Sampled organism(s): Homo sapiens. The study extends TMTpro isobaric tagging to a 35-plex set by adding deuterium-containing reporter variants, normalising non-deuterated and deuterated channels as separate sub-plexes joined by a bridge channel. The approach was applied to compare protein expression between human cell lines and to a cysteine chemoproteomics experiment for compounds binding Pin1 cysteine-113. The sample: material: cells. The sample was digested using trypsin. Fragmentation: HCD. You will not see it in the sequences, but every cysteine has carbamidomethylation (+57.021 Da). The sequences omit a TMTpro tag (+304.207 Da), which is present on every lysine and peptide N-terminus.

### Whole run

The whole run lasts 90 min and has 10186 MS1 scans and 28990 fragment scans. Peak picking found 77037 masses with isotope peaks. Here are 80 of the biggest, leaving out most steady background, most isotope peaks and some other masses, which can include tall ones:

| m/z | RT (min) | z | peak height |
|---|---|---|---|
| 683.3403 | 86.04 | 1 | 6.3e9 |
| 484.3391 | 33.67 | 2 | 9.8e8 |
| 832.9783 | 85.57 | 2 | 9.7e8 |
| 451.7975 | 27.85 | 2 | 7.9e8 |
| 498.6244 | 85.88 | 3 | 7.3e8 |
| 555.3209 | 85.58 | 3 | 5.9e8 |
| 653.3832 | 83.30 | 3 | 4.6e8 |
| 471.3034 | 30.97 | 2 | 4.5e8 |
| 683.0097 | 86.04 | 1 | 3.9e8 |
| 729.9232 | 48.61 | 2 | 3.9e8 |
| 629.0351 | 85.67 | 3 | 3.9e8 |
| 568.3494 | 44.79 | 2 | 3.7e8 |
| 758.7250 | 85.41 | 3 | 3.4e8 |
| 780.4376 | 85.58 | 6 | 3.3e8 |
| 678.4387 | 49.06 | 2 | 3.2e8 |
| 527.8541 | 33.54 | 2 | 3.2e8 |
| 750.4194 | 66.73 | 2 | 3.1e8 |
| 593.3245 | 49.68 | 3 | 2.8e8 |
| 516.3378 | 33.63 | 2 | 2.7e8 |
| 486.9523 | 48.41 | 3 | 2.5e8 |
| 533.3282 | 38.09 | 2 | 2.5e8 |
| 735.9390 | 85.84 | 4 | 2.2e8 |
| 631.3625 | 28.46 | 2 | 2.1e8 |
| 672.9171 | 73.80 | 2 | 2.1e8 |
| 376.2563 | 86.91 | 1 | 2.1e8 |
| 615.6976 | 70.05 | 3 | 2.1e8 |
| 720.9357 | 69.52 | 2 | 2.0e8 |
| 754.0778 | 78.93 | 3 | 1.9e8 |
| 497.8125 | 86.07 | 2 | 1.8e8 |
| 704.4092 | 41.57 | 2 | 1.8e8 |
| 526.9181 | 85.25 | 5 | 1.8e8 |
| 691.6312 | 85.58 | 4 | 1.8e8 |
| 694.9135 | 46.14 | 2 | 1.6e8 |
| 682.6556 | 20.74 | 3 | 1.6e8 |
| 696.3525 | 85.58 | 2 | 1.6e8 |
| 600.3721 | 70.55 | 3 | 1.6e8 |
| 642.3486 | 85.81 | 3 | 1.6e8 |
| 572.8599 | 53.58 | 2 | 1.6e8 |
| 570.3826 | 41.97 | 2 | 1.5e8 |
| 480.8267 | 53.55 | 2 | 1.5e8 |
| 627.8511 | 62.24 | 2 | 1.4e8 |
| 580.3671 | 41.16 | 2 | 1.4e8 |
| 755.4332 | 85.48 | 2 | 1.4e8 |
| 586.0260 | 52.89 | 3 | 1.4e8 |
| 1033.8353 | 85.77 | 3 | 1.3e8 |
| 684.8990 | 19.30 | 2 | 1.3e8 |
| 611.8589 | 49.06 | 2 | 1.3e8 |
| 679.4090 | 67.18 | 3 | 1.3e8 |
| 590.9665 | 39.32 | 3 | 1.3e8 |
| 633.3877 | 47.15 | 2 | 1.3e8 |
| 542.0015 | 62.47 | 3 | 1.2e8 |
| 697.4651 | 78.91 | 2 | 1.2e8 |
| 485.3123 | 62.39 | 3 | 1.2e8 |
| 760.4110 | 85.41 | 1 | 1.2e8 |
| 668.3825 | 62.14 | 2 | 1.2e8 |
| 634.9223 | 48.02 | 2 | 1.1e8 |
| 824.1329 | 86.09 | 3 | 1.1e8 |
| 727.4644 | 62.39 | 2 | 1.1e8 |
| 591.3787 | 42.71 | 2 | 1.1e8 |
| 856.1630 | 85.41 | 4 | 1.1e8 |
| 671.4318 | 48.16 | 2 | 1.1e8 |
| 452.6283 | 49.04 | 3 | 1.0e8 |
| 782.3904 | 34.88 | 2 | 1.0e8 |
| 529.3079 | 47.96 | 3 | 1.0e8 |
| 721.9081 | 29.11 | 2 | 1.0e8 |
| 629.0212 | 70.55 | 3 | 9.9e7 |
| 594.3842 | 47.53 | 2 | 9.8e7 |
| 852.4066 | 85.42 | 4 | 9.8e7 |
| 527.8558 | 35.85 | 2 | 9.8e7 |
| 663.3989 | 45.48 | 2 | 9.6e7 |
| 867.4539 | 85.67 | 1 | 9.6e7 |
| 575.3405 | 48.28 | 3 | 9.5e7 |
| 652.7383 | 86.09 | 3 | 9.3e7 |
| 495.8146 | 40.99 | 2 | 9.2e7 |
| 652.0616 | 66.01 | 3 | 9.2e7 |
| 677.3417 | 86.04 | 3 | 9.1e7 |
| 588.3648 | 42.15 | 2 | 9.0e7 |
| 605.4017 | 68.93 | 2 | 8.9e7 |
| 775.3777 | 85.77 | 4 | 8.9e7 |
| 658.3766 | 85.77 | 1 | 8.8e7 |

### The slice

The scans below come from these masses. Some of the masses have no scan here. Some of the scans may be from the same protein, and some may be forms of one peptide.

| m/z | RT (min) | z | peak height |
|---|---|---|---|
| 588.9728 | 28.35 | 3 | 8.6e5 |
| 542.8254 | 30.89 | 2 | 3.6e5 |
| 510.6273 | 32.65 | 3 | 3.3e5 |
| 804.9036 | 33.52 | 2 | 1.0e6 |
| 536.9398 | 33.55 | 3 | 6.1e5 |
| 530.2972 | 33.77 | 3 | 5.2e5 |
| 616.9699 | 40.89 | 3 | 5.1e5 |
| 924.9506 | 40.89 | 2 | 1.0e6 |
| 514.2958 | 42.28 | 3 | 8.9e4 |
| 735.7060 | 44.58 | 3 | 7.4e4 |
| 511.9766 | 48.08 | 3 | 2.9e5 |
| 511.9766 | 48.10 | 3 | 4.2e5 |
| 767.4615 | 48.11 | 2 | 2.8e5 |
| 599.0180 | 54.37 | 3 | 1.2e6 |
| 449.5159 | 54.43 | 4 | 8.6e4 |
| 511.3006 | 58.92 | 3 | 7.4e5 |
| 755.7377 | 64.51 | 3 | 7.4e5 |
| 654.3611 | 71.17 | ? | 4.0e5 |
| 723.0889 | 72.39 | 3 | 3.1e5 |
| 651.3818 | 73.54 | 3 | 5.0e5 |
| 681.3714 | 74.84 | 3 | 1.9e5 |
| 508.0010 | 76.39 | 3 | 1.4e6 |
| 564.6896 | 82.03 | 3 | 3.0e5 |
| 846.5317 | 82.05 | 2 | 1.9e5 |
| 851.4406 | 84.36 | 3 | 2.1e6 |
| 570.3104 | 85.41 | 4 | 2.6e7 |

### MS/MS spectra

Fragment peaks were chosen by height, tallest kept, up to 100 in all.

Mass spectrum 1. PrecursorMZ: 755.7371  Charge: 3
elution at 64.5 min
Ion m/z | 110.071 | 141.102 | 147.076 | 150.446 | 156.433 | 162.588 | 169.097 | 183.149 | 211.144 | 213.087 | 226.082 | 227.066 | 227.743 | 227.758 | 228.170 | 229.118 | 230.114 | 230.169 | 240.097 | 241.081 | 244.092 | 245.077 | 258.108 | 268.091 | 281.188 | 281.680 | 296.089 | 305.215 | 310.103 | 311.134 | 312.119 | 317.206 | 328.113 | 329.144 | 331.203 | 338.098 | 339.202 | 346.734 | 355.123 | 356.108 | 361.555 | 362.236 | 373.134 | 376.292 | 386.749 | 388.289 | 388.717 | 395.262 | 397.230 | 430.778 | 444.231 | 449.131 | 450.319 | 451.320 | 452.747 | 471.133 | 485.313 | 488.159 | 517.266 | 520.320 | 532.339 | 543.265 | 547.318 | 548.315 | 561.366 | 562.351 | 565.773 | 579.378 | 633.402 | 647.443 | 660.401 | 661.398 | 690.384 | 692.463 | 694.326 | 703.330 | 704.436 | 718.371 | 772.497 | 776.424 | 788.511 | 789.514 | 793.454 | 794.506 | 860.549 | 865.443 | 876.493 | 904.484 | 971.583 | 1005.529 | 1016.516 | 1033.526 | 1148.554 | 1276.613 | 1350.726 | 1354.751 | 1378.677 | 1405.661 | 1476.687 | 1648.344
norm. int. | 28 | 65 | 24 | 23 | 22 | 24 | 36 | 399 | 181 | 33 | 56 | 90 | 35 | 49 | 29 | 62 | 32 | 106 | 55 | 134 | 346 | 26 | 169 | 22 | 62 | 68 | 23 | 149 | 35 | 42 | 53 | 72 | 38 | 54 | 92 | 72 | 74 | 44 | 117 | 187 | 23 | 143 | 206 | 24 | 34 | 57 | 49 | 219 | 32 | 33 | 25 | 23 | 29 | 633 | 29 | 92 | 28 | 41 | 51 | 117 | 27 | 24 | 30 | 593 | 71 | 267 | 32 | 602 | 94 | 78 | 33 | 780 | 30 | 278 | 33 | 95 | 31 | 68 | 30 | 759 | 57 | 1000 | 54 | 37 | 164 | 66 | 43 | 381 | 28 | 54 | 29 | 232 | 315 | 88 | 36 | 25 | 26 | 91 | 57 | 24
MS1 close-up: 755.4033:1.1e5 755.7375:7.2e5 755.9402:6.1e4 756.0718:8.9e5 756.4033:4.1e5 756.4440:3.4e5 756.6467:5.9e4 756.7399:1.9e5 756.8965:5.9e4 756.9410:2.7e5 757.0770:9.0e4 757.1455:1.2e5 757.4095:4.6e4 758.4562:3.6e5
Matched peaks: 789.514: y4, 661.398: b3, 776.424: b4, 451.320: y1, 579.378: y2, 548.315: b2, 183.149: PL-CO internal, 904.484: b5, 244.092: DQ internal, 1148.554: b7, 692.463: y3, 562.351: y2-NH3, 1033.526: b6, 395.262: y4++, 373.134: DQE internal, 211.144: PL internal, 258.108: QE internal, 860.549: y5, 305.215: whole tag, 362.236: b1, 355.123: DQE-H2O internal, 520.320: a2, 633.402: a3, 1405.661: b9, 227.066: ED-H2O internal, 1276.613: b8, 339.202: PLQ internal, 561.366: y2-H2O, 281.680: y2-NH3++, 141.102: AP-CO internal, 229.118: LD internal, 1476.687: b10, 240.097: QE-H2O internal, 329.144: QEA internal, 1005.529: a6, 346.734: y3++, 876.493: a5, 311.134: QEA-H2O internal, 488.159: DQED internal, 169.097: AP internal, 386.749: y4-NH3++, 430.778: y5++, 230.114: QE-CO internal, 971.583: y6-H2O, 245.077: ED internal
Rank 1: GWLDQEDQEAPLQK - 99%

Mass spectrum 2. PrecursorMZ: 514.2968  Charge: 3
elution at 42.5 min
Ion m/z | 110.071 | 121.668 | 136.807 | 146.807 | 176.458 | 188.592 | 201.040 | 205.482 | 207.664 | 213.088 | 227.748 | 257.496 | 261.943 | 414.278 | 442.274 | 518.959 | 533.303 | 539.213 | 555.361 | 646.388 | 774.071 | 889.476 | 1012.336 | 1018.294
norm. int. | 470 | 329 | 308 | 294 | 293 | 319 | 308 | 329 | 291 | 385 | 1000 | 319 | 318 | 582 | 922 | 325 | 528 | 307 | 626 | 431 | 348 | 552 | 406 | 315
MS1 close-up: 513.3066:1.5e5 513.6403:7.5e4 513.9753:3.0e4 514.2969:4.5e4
Matched peaks: 442.274: b1, 555.361: b2, 414.278: a1, 889.476: y8, 533.303: y5, 110.071: imm H, 646.388: y6
Rank 1: HLPDQLASVTR - 99%

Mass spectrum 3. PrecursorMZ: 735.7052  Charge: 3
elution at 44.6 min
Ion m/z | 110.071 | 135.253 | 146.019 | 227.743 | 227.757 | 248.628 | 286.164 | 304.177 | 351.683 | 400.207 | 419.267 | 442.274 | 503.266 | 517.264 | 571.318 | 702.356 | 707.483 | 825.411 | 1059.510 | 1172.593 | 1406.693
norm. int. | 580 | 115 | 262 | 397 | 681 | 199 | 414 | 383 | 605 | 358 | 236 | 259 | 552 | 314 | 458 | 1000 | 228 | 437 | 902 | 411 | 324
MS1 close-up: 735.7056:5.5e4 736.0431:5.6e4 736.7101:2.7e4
Matched peaks: 702.356: b3, 1059.510: y9, 351.683: b3++, 110.071: imm H, 571.318: b2, 825.411: y7, 286.164: b2++, 1172.593: y10, 400.207: b4++, 1406.693: y12, 517.264: b6++, 442.274: b1, 248.628: y4++
Rank 1: HEMPPHIYAISESAYR - 99%

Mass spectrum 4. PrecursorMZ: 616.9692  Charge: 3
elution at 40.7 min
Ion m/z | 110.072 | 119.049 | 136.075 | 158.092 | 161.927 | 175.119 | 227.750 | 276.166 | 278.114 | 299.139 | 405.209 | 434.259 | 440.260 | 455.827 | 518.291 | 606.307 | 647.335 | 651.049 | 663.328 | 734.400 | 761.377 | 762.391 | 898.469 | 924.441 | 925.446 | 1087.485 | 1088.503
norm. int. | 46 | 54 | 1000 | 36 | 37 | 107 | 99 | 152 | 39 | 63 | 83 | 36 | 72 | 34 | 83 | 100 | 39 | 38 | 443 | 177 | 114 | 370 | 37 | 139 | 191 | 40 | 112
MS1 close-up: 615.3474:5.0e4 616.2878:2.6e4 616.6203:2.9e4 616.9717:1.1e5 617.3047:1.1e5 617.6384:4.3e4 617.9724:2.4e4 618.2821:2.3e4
Matched peaks: 136.075: imm Y, 663.328: b4, 762.391: b5, 925.446: b6, 734.400: a5, 276.166: y2, 924.441: y7, 761.377: y6, 1088.503: b7, 175.119: y1, 606.307: b3, 518.291: y4, 405.209: y3, 1087.485: y8, 278.114: YN internal, 647.335: y5, 434.259: b1, 158.092: y1-NH3
Rank 1: EGDGVYYNELETR - 99%

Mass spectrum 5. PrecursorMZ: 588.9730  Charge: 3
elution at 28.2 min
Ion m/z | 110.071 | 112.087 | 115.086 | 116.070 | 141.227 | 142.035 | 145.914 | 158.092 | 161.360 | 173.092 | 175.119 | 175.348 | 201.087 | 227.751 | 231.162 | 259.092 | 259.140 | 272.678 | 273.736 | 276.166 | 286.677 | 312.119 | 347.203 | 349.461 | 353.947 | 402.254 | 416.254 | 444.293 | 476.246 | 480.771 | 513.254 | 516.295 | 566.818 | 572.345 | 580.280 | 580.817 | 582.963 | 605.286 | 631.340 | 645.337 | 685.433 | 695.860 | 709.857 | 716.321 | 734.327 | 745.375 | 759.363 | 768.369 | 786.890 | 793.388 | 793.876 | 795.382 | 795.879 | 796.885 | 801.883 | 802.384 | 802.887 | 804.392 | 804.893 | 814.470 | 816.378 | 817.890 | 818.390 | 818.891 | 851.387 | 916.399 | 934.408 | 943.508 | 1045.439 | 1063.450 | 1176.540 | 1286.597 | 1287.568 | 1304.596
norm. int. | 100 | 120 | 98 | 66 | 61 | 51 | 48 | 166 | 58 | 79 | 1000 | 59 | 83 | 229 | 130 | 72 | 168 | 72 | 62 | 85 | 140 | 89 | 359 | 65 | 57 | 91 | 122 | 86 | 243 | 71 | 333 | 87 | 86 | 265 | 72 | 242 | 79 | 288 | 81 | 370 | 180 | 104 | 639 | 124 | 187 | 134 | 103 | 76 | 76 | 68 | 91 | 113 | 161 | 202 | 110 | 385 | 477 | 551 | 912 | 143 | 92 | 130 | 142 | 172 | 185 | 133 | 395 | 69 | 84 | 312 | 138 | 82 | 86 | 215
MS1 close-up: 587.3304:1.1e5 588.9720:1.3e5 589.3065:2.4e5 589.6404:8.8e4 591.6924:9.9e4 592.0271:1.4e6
Matched peaks: 175.119: y1, 709.857: b9++, 934.408: y8, 645.337: b8++, 347.203: y3, 1063.450: y9, 605.286: y5, 572.345: b2-NH3, 476.246: y4, 580.817: b7++, 1304.596: y11, 734.327: y6, 685.433: b3-NH3, 259.140: y2-NH3, 158.092: y1-NH3, 814.470: b4-NH3, 286.677: b2-NH3++, 1176.540: y10, 745.375: b10++, 916.399: y8-H2O, 231.162: b1++, 716.321: y6-H2O, 416.254: b4++, 112.087: imm R-NH3, 516.295: b6++, 1287.568: y11-NH3, 276.166: y2, 1045.439: y9-H2O, 201.087: EA internal, 1286.597: y11-H2O, 582.963: p-H2O+++, 173.092: AT internal, 786.890: b11-H2O++, 259.092: EE internal, 480.771: b5++, 943.508: b5-NH3
Rank 1: RQLEEAEEEATR - 99%

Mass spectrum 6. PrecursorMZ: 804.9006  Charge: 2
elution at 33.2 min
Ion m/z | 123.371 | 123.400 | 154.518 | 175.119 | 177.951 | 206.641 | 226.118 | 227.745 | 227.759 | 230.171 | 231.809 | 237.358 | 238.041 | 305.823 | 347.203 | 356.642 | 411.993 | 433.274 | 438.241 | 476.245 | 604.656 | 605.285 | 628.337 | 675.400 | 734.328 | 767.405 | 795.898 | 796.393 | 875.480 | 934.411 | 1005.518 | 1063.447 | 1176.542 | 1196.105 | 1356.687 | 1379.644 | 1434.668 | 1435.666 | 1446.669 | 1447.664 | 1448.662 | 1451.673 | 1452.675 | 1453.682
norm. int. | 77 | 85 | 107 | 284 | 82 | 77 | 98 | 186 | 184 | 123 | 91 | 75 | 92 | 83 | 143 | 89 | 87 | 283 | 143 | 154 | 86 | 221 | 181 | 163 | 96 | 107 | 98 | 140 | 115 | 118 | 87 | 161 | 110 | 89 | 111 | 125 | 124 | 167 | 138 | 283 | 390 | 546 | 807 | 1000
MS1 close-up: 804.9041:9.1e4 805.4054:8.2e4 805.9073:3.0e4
Compared with scan 5, the neutral mass is about 156.11 Da lighter. The peaks in common include that scan's y1, y3, y4, y5, y6, y8, y9 and y10.
Matched peaks: 175.119: y1, 433.274: b1, 605.285: y5, 1435.666: b10 isotope, 675.400: b3, 1063.447: y9, 476.245: y4, 347.203: y3, 796.393: p-NH3++, 1434.668: b10, 934.411: y8, 875.480: b5, 1176.542: y10, 795.898: p-H2O++, 734.328: y6
Rank 1: QLEEAEEEATR - 90%

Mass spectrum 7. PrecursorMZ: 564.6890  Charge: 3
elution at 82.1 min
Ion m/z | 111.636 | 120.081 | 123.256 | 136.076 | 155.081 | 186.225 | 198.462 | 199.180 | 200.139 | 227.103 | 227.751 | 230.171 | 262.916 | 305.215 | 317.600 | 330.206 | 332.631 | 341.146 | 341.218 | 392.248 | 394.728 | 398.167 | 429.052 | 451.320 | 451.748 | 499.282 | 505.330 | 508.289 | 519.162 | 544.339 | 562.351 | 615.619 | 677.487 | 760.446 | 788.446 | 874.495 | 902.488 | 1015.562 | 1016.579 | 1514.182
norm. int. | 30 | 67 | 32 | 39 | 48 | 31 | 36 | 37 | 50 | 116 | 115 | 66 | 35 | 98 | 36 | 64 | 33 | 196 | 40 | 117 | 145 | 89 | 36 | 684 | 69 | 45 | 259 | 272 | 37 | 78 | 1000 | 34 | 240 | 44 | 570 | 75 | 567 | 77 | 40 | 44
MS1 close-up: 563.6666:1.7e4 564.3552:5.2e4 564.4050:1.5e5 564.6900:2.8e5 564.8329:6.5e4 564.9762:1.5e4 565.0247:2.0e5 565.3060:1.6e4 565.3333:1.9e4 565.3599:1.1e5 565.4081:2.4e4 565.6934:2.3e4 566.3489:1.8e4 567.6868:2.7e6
Matched peaks: 562.351: b3, 451.320: y1, 788.446: b5, 902.488: b6, 505.330: b2, 677.487: y3, 341.146: PEN internal, 392.248: b1, 227.103: PE internal, 305.215: whole tag, 398.167: GPEN internal, 544.339: b3-H2O, 874.495: a6, 155.081: GP internal, 760.446: a5, 341.218: NLL internal
Rank 1: SLGPENLLLK - 99%

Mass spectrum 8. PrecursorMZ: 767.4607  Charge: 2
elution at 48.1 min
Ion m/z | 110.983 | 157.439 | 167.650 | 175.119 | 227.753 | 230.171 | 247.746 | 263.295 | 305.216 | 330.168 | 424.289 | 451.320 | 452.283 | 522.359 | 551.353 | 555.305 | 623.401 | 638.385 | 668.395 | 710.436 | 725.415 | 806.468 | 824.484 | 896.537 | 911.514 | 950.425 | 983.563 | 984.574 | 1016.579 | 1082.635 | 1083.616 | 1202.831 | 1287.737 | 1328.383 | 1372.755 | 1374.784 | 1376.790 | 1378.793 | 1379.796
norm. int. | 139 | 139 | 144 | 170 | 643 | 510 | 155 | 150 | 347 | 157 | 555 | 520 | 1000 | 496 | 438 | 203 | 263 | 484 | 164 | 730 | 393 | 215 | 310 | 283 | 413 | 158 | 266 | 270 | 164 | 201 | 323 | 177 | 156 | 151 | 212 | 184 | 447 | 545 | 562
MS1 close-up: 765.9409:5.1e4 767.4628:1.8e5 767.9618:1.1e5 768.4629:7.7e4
Matched peaks: 452.283: b1, 710.436: y4, 424.289: a1, 451.320: y1, 522.359: y2, 638.385: b3, 551.353: b2, 911.514: b6, 725.415: b4, 305.216: whole tag, 1083.616: b8, 824.484: b5, 896.537: y6, 984.574: y7 isotope, 983.563: y7, 623.401: y3, 806.468: b5-H2O, 1082.635: y8
Rank 1: FVSSVSTAK - 99%

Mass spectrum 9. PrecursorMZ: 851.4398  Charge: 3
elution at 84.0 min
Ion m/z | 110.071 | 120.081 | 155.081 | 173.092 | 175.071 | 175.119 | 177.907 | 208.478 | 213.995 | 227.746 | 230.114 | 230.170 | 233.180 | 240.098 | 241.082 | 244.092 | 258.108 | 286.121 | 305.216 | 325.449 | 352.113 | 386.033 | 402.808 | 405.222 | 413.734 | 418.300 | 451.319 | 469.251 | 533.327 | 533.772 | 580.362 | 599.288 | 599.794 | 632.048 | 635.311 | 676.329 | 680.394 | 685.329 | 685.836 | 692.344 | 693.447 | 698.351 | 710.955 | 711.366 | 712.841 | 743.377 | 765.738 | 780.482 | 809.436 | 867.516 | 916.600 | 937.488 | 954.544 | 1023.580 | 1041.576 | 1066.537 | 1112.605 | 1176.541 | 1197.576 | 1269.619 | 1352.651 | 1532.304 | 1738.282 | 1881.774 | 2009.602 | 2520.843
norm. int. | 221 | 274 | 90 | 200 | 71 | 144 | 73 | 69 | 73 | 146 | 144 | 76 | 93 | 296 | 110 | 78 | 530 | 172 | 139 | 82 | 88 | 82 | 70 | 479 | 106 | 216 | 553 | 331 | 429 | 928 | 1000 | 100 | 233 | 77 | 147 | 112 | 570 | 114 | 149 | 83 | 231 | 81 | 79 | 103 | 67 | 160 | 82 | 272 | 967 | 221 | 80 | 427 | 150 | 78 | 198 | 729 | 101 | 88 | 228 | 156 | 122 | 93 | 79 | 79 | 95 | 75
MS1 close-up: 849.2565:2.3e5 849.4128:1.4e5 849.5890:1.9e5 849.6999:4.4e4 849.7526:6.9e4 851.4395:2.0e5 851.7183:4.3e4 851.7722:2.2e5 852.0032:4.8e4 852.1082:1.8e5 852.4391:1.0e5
Matched peaks: 580.362: y2, 809.436: b4, 1066.537: b6, 680.394: b3, 451.319: y1, 258.108: EQ internal, 533.327: b2, 937.488: b5, 240.098: EQ-H2O internal, 120.081: imm F, 780.482: y4, 693.447: y3, 1197.576: b7, 867.516: y5, 418.300: b1, 173.092: AT internal, 1041.576: y7, 954.544: y6, 230.114: AAS internal, 305.216: whole tag, 1352.651: b9-NH3, 1112.605: y8, 155.081: AT-H2O internal, 175.071: SS internal
Rank 1: LDFEQEMATAASSSSLEK - 99%

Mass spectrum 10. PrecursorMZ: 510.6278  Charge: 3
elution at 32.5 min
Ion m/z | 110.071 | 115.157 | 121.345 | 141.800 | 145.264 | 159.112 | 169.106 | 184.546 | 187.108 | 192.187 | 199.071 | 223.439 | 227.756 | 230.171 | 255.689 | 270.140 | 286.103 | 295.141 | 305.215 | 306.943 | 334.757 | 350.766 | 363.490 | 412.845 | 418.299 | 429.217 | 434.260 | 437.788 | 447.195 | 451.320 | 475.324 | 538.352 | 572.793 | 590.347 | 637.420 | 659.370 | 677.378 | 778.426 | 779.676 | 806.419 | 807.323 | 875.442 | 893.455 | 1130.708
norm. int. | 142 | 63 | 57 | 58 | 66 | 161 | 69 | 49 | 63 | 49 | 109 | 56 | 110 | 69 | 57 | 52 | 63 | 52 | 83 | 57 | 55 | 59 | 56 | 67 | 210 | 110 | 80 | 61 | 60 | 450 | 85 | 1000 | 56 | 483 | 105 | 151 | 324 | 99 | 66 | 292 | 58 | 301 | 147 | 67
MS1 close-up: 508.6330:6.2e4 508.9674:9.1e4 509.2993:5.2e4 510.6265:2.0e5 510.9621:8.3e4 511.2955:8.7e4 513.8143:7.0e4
Matched peaks: 538.352: y2, 590.347: b3, 451.320: y1, 677.378: b4, 875.442: b6-H2O, 806.419: b5, 418.299: b1, 159.112: SV-CO internal, 659.370: b4-H2O, 893.455: b6, 637.420: y3, 778.426: a5, 475.324: b2, 305.215: whole tag, 187.108: SV internal
Rank 1: LGDSESVSK - 99%

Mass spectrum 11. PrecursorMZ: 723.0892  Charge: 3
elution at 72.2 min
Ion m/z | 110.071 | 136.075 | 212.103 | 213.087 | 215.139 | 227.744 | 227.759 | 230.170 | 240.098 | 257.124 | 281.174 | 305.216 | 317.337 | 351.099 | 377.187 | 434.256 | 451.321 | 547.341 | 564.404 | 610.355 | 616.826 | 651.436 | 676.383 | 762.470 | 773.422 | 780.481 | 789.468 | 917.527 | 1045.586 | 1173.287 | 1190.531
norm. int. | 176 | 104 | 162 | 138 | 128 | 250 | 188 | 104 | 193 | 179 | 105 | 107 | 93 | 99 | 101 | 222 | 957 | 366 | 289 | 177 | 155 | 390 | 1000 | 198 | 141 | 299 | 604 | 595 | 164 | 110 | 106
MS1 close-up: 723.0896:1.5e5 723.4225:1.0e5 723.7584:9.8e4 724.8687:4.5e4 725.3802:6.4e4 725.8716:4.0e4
Matched peaks: 676.383: b3, 451.321: y1, 789.468: b4, 917.527: b5, 651.436: y3, 547.341: b2, 780.481: y4, 564.404: y2, 434.256: b1, 762.470: y4-H2O, 257.124: QQ internal, 1045.586: b6, 215.139: TI internal, 305.216: whole tag
Rank 1: EIELQQQTIESLK - 99%

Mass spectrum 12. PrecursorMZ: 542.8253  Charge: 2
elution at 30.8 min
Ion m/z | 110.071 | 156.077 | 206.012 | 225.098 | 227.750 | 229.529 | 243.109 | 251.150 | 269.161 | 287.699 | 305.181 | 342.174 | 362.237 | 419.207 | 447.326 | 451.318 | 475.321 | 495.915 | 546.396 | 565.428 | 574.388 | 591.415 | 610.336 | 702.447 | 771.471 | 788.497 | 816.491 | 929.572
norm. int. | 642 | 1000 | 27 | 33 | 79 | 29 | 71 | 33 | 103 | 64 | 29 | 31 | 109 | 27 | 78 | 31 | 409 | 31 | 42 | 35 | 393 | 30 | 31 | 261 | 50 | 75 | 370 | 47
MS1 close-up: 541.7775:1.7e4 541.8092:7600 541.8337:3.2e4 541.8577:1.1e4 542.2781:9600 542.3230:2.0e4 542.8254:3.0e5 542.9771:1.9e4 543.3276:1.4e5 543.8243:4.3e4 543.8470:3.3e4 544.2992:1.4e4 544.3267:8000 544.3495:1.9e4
Matched peaks: 156.077: y1, 110.071: imm H, 475.321: b2, 574.388: b3, 816.491: b5, 702.447: b4, 362.237: b1, 269.161: y2, 447.326: a2, 788.497: a5, 243.109: QN internal, 929.572: b6, 546.396: a3, 251.150: y2-H2O, 610.336: y5
Rank 1: GIVQNLH - 99%

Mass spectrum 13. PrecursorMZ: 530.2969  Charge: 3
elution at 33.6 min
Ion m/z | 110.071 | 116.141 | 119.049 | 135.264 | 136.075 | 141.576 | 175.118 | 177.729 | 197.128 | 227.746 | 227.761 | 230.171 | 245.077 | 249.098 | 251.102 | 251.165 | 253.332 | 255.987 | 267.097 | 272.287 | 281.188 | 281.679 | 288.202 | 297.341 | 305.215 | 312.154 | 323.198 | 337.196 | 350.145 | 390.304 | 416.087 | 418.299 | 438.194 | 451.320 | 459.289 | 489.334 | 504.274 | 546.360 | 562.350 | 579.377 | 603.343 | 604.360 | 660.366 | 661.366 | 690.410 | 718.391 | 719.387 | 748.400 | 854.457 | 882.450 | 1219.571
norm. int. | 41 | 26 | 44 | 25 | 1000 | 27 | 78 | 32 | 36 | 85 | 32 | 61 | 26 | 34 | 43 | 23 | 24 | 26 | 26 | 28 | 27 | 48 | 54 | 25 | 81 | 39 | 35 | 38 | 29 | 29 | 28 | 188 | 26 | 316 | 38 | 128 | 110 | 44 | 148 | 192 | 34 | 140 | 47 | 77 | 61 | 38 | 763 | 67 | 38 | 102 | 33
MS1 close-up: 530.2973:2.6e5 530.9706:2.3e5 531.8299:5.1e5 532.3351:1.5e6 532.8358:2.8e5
Matched peaks: 136.075: imm Y, 719.387: b4, 451.320: y1, 579.377: y2, 418.299: b1, 562.350: y2-NH3, 604.360: b3, 489.334: b2, 882.450: b5, 305.215: whole tag, 690.410: y3-NH3, 281.679: y2-NH3++, 854.457: a5, 390.304: a1
Rank 1: LADDYQQK - 99%

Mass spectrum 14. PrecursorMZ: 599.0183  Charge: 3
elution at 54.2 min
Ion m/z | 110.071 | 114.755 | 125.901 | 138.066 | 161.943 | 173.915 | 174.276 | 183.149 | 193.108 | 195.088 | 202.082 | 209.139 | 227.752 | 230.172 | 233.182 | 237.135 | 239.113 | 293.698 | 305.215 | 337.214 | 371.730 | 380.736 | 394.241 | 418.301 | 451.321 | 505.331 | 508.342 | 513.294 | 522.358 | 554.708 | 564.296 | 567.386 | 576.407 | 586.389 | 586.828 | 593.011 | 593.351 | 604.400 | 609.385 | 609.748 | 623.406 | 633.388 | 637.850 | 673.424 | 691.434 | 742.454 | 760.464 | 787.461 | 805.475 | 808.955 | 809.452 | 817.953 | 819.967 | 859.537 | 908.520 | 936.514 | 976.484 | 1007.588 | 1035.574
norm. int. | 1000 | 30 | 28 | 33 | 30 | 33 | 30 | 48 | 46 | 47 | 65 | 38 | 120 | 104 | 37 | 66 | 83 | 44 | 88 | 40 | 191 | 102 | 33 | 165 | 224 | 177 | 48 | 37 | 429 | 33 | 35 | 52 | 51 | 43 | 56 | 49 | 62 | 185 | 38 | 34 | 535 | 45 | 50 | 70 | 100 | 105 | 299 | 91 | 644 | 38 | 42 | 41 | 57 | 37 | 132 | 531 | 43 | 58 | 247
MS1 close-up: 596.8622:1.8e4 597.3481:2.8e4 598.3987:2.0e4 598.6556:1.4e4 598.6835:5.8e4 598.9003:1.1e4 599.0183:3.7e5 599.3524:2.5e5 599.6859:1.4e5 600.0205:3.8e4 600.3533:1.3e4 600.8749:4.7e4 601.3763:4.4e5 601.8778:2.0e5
Matched peaks: 110.071: imm H, 805.475: b5, 623.406: y3, 936.514: b6, 522.358: y2, 760.464: y4, 451.321: y1, 371.730: y4-H2O++, 604.400: b3, 505.331: b2, 418.301: b1, 908.520: a6, 742.454: y4-H2O, 380.736: y4++, 691.434: b4, 787.461: b5-H2O, 305.215: whole tag, 239.113: HT internal, 673.424: b4-H2O, 237.135: VH internal, 202.082: SN internal, 593.351: p-H2O+++ isotope, 586.828: b8++, 576.407: a3, 593.011: p-H2O+++, 586.389: b3-H2O, 209.139: VH-CO internal, 859.537: y5
Rank 1: LSVSNMVHTAK - 99%

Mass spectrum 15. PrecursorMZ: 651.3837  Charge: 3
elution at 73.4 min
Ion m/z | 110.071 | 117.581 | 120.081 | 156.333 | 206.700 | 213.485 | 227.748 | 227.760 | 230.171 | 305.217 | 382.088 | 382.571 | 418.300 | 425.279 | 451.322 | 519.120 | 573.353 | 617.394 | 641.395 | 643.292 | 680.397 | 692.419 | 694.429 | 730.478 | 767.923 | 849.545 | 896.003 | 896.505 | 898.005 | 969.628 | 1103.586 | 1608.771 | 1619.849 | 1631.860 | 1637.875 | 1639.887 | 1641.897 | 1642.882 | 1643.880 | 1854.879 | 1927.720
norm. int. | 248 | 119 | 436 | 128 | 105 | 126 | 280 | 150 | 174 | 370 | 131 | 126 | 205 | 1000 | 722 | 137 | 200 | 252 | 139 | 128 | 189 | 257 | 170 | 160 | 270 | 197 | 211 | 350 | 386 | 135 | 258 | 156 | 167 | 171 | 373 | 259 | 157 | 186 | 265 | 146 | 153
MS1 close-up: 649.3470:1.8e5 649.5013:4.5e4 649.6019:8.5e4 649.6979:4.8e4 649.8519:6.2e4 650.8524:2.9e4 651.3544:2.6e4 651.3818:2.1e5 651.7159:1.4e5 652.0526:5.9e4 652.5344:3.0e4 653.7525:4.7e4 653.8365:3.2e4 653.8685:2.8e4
Matched peaks: 425.279: y4++, 451.322: y1, 305.217: whole tag, 767.923: y10++, 1103.586: b7, 617.394: b3, 418.300: b1, 849.545: y4, 730.478: b4
Rank 1: IQALEEDLREK - 95%

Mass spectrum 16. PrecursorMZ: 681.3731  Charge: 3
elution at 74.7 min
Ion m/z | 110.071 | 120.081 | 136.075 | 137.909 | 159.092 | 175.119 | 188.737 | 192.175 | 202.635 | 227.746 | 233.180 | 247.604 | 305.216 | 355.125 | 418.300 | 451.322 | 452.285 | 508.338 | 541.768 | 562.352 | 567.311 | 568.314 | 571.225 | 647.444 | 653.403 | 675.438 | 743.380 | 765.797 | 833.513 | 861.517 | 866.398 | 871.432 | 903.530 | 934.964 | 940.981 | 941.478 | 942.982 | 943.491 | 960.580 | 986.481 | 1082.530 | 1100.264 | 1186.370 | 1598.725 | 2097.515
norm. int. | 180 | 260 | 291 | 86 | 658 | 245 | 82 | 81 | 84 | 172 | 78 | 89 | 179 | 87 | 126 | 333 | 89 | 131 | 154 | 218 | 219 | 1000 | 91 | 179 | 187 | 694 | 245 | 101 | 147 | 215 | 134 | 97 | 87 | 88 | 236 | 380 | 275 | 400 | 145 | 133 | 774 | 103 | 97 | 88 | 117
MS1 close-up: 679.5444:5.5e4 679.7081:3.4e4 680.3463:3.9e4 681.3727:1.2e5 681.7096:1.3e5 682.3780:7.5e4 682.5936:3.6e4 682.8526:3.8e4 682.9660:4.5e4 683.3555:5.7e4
Matched peaks: 1082.530: y12, 675.438: b4, 159.092: imm W, 743.380: y8, 175.119: y1, 562.352: b3, 861.517: b5, 305.216: whole tag, 647.444: a4, 541.768: y12++, 960.580: b6, 418.300: b1, 871.432: y9
Rank 1: LGSLWVPGGQGGSGNPVR - 90%

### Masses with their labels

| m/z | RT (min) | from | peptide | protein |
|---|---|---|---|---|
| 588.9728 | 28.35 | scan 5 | RQLEEAEEEATR | MYH10 |
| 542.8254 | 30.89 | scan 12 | GIVQNLH | SHPK |
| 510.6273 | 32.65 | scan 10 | LGDSESVSK | IQGAP2 |
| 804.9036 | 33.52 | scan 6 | QLEEAEEEATR | MYH10 |
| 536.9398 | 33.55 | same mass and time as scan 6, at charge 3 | QLEEAEEEATR | MYH10 |
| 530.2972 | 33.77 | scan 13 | LADDYQQK | MAP7D3 |
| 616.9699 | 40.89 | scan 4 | EGDGVYYNELETR | PAF1 |
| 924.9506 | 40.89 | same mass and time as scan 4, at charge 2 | EGDGVYYNELETR | PAF1 |
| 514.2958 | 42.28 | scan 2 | HLPDQLASVTR | SHPK |
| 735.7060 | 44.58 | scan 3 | HEMPPHIYAISESAYR | MYH10 |
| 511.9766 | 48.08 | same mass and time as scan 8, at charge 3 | FVSSVSTAK | CDK5RAP2 |
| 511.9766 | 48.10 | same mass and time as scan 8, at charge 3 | FVSSVSTAK | CDK5RAP2 |
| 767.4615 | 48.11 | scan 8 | FVSSVSTAK | CDK5RAP2 |
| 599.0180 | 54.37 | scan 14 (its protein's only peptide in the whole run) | LSVSNMVHTAK | RAB3GAP1 (rests on one peptide) |
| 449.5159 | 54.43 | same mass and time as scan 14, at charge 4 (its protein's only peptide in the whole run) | LSVSNMVHTAK | RAB3GAP1 (rests on one peptide) |
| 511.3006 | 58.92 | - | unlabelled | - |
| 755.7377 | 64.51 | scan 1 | GWLDQEDQEAPLQK | MAP7D3 |
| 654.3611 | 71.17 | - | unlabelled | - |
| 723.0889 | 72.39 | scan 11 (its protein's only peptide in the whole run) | EIELQQQTIESLK | KANK1 (rests on one peptide) |
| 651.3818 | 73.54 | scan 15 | IQALEEDLREK | CDK5RAP2 |
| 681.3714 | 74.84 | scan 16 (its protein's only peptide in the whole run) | LGSLWVPGGQGGSGNPVR | TAP1 (rests on one peptide) |
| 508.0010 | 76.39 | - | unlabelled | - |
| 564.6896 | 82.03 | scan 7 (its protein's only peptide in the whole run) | SLGPENLLLK | ATP11C (rests on one peptide) |
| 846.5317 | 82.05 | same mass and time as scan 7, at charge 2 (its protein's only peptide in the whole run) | SLGPENLLLK | ATP11C (rests on one peptide) |
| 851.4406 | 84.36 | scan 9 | LDFEQEMATAASSSSLEK | ACTG1 (or a close relative) |
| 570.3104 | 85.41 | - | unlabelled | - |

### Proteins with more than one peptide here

- Scans 1 and 13: 2 peptides of MAP7 domain-containing protein 3 (MAP7D3, Q8IWC1). These scans cover residues 155-162 and 666-679 of its 876 residues.
- Scans 2 and 12: 2 peptides of Sedoheptulokinase (SHPK, Q9UHJ6). These scans cover residues 377-387 and 405-411 of its 478 residues.
- Scans 3, 5 and 6: 3 peptides of Myosin-10 (MYH10, P35580). These scans cover residues 148-163 and 1884-1895 of its 1976 residues.
- Scans 8 and 15: 2 peptides of CDK5 regulatory subunit-associated protein 2 (CDK5RAP2, Q96SN8). These scans cover residues 292-302 and 1779-1787 of its 1893 residues.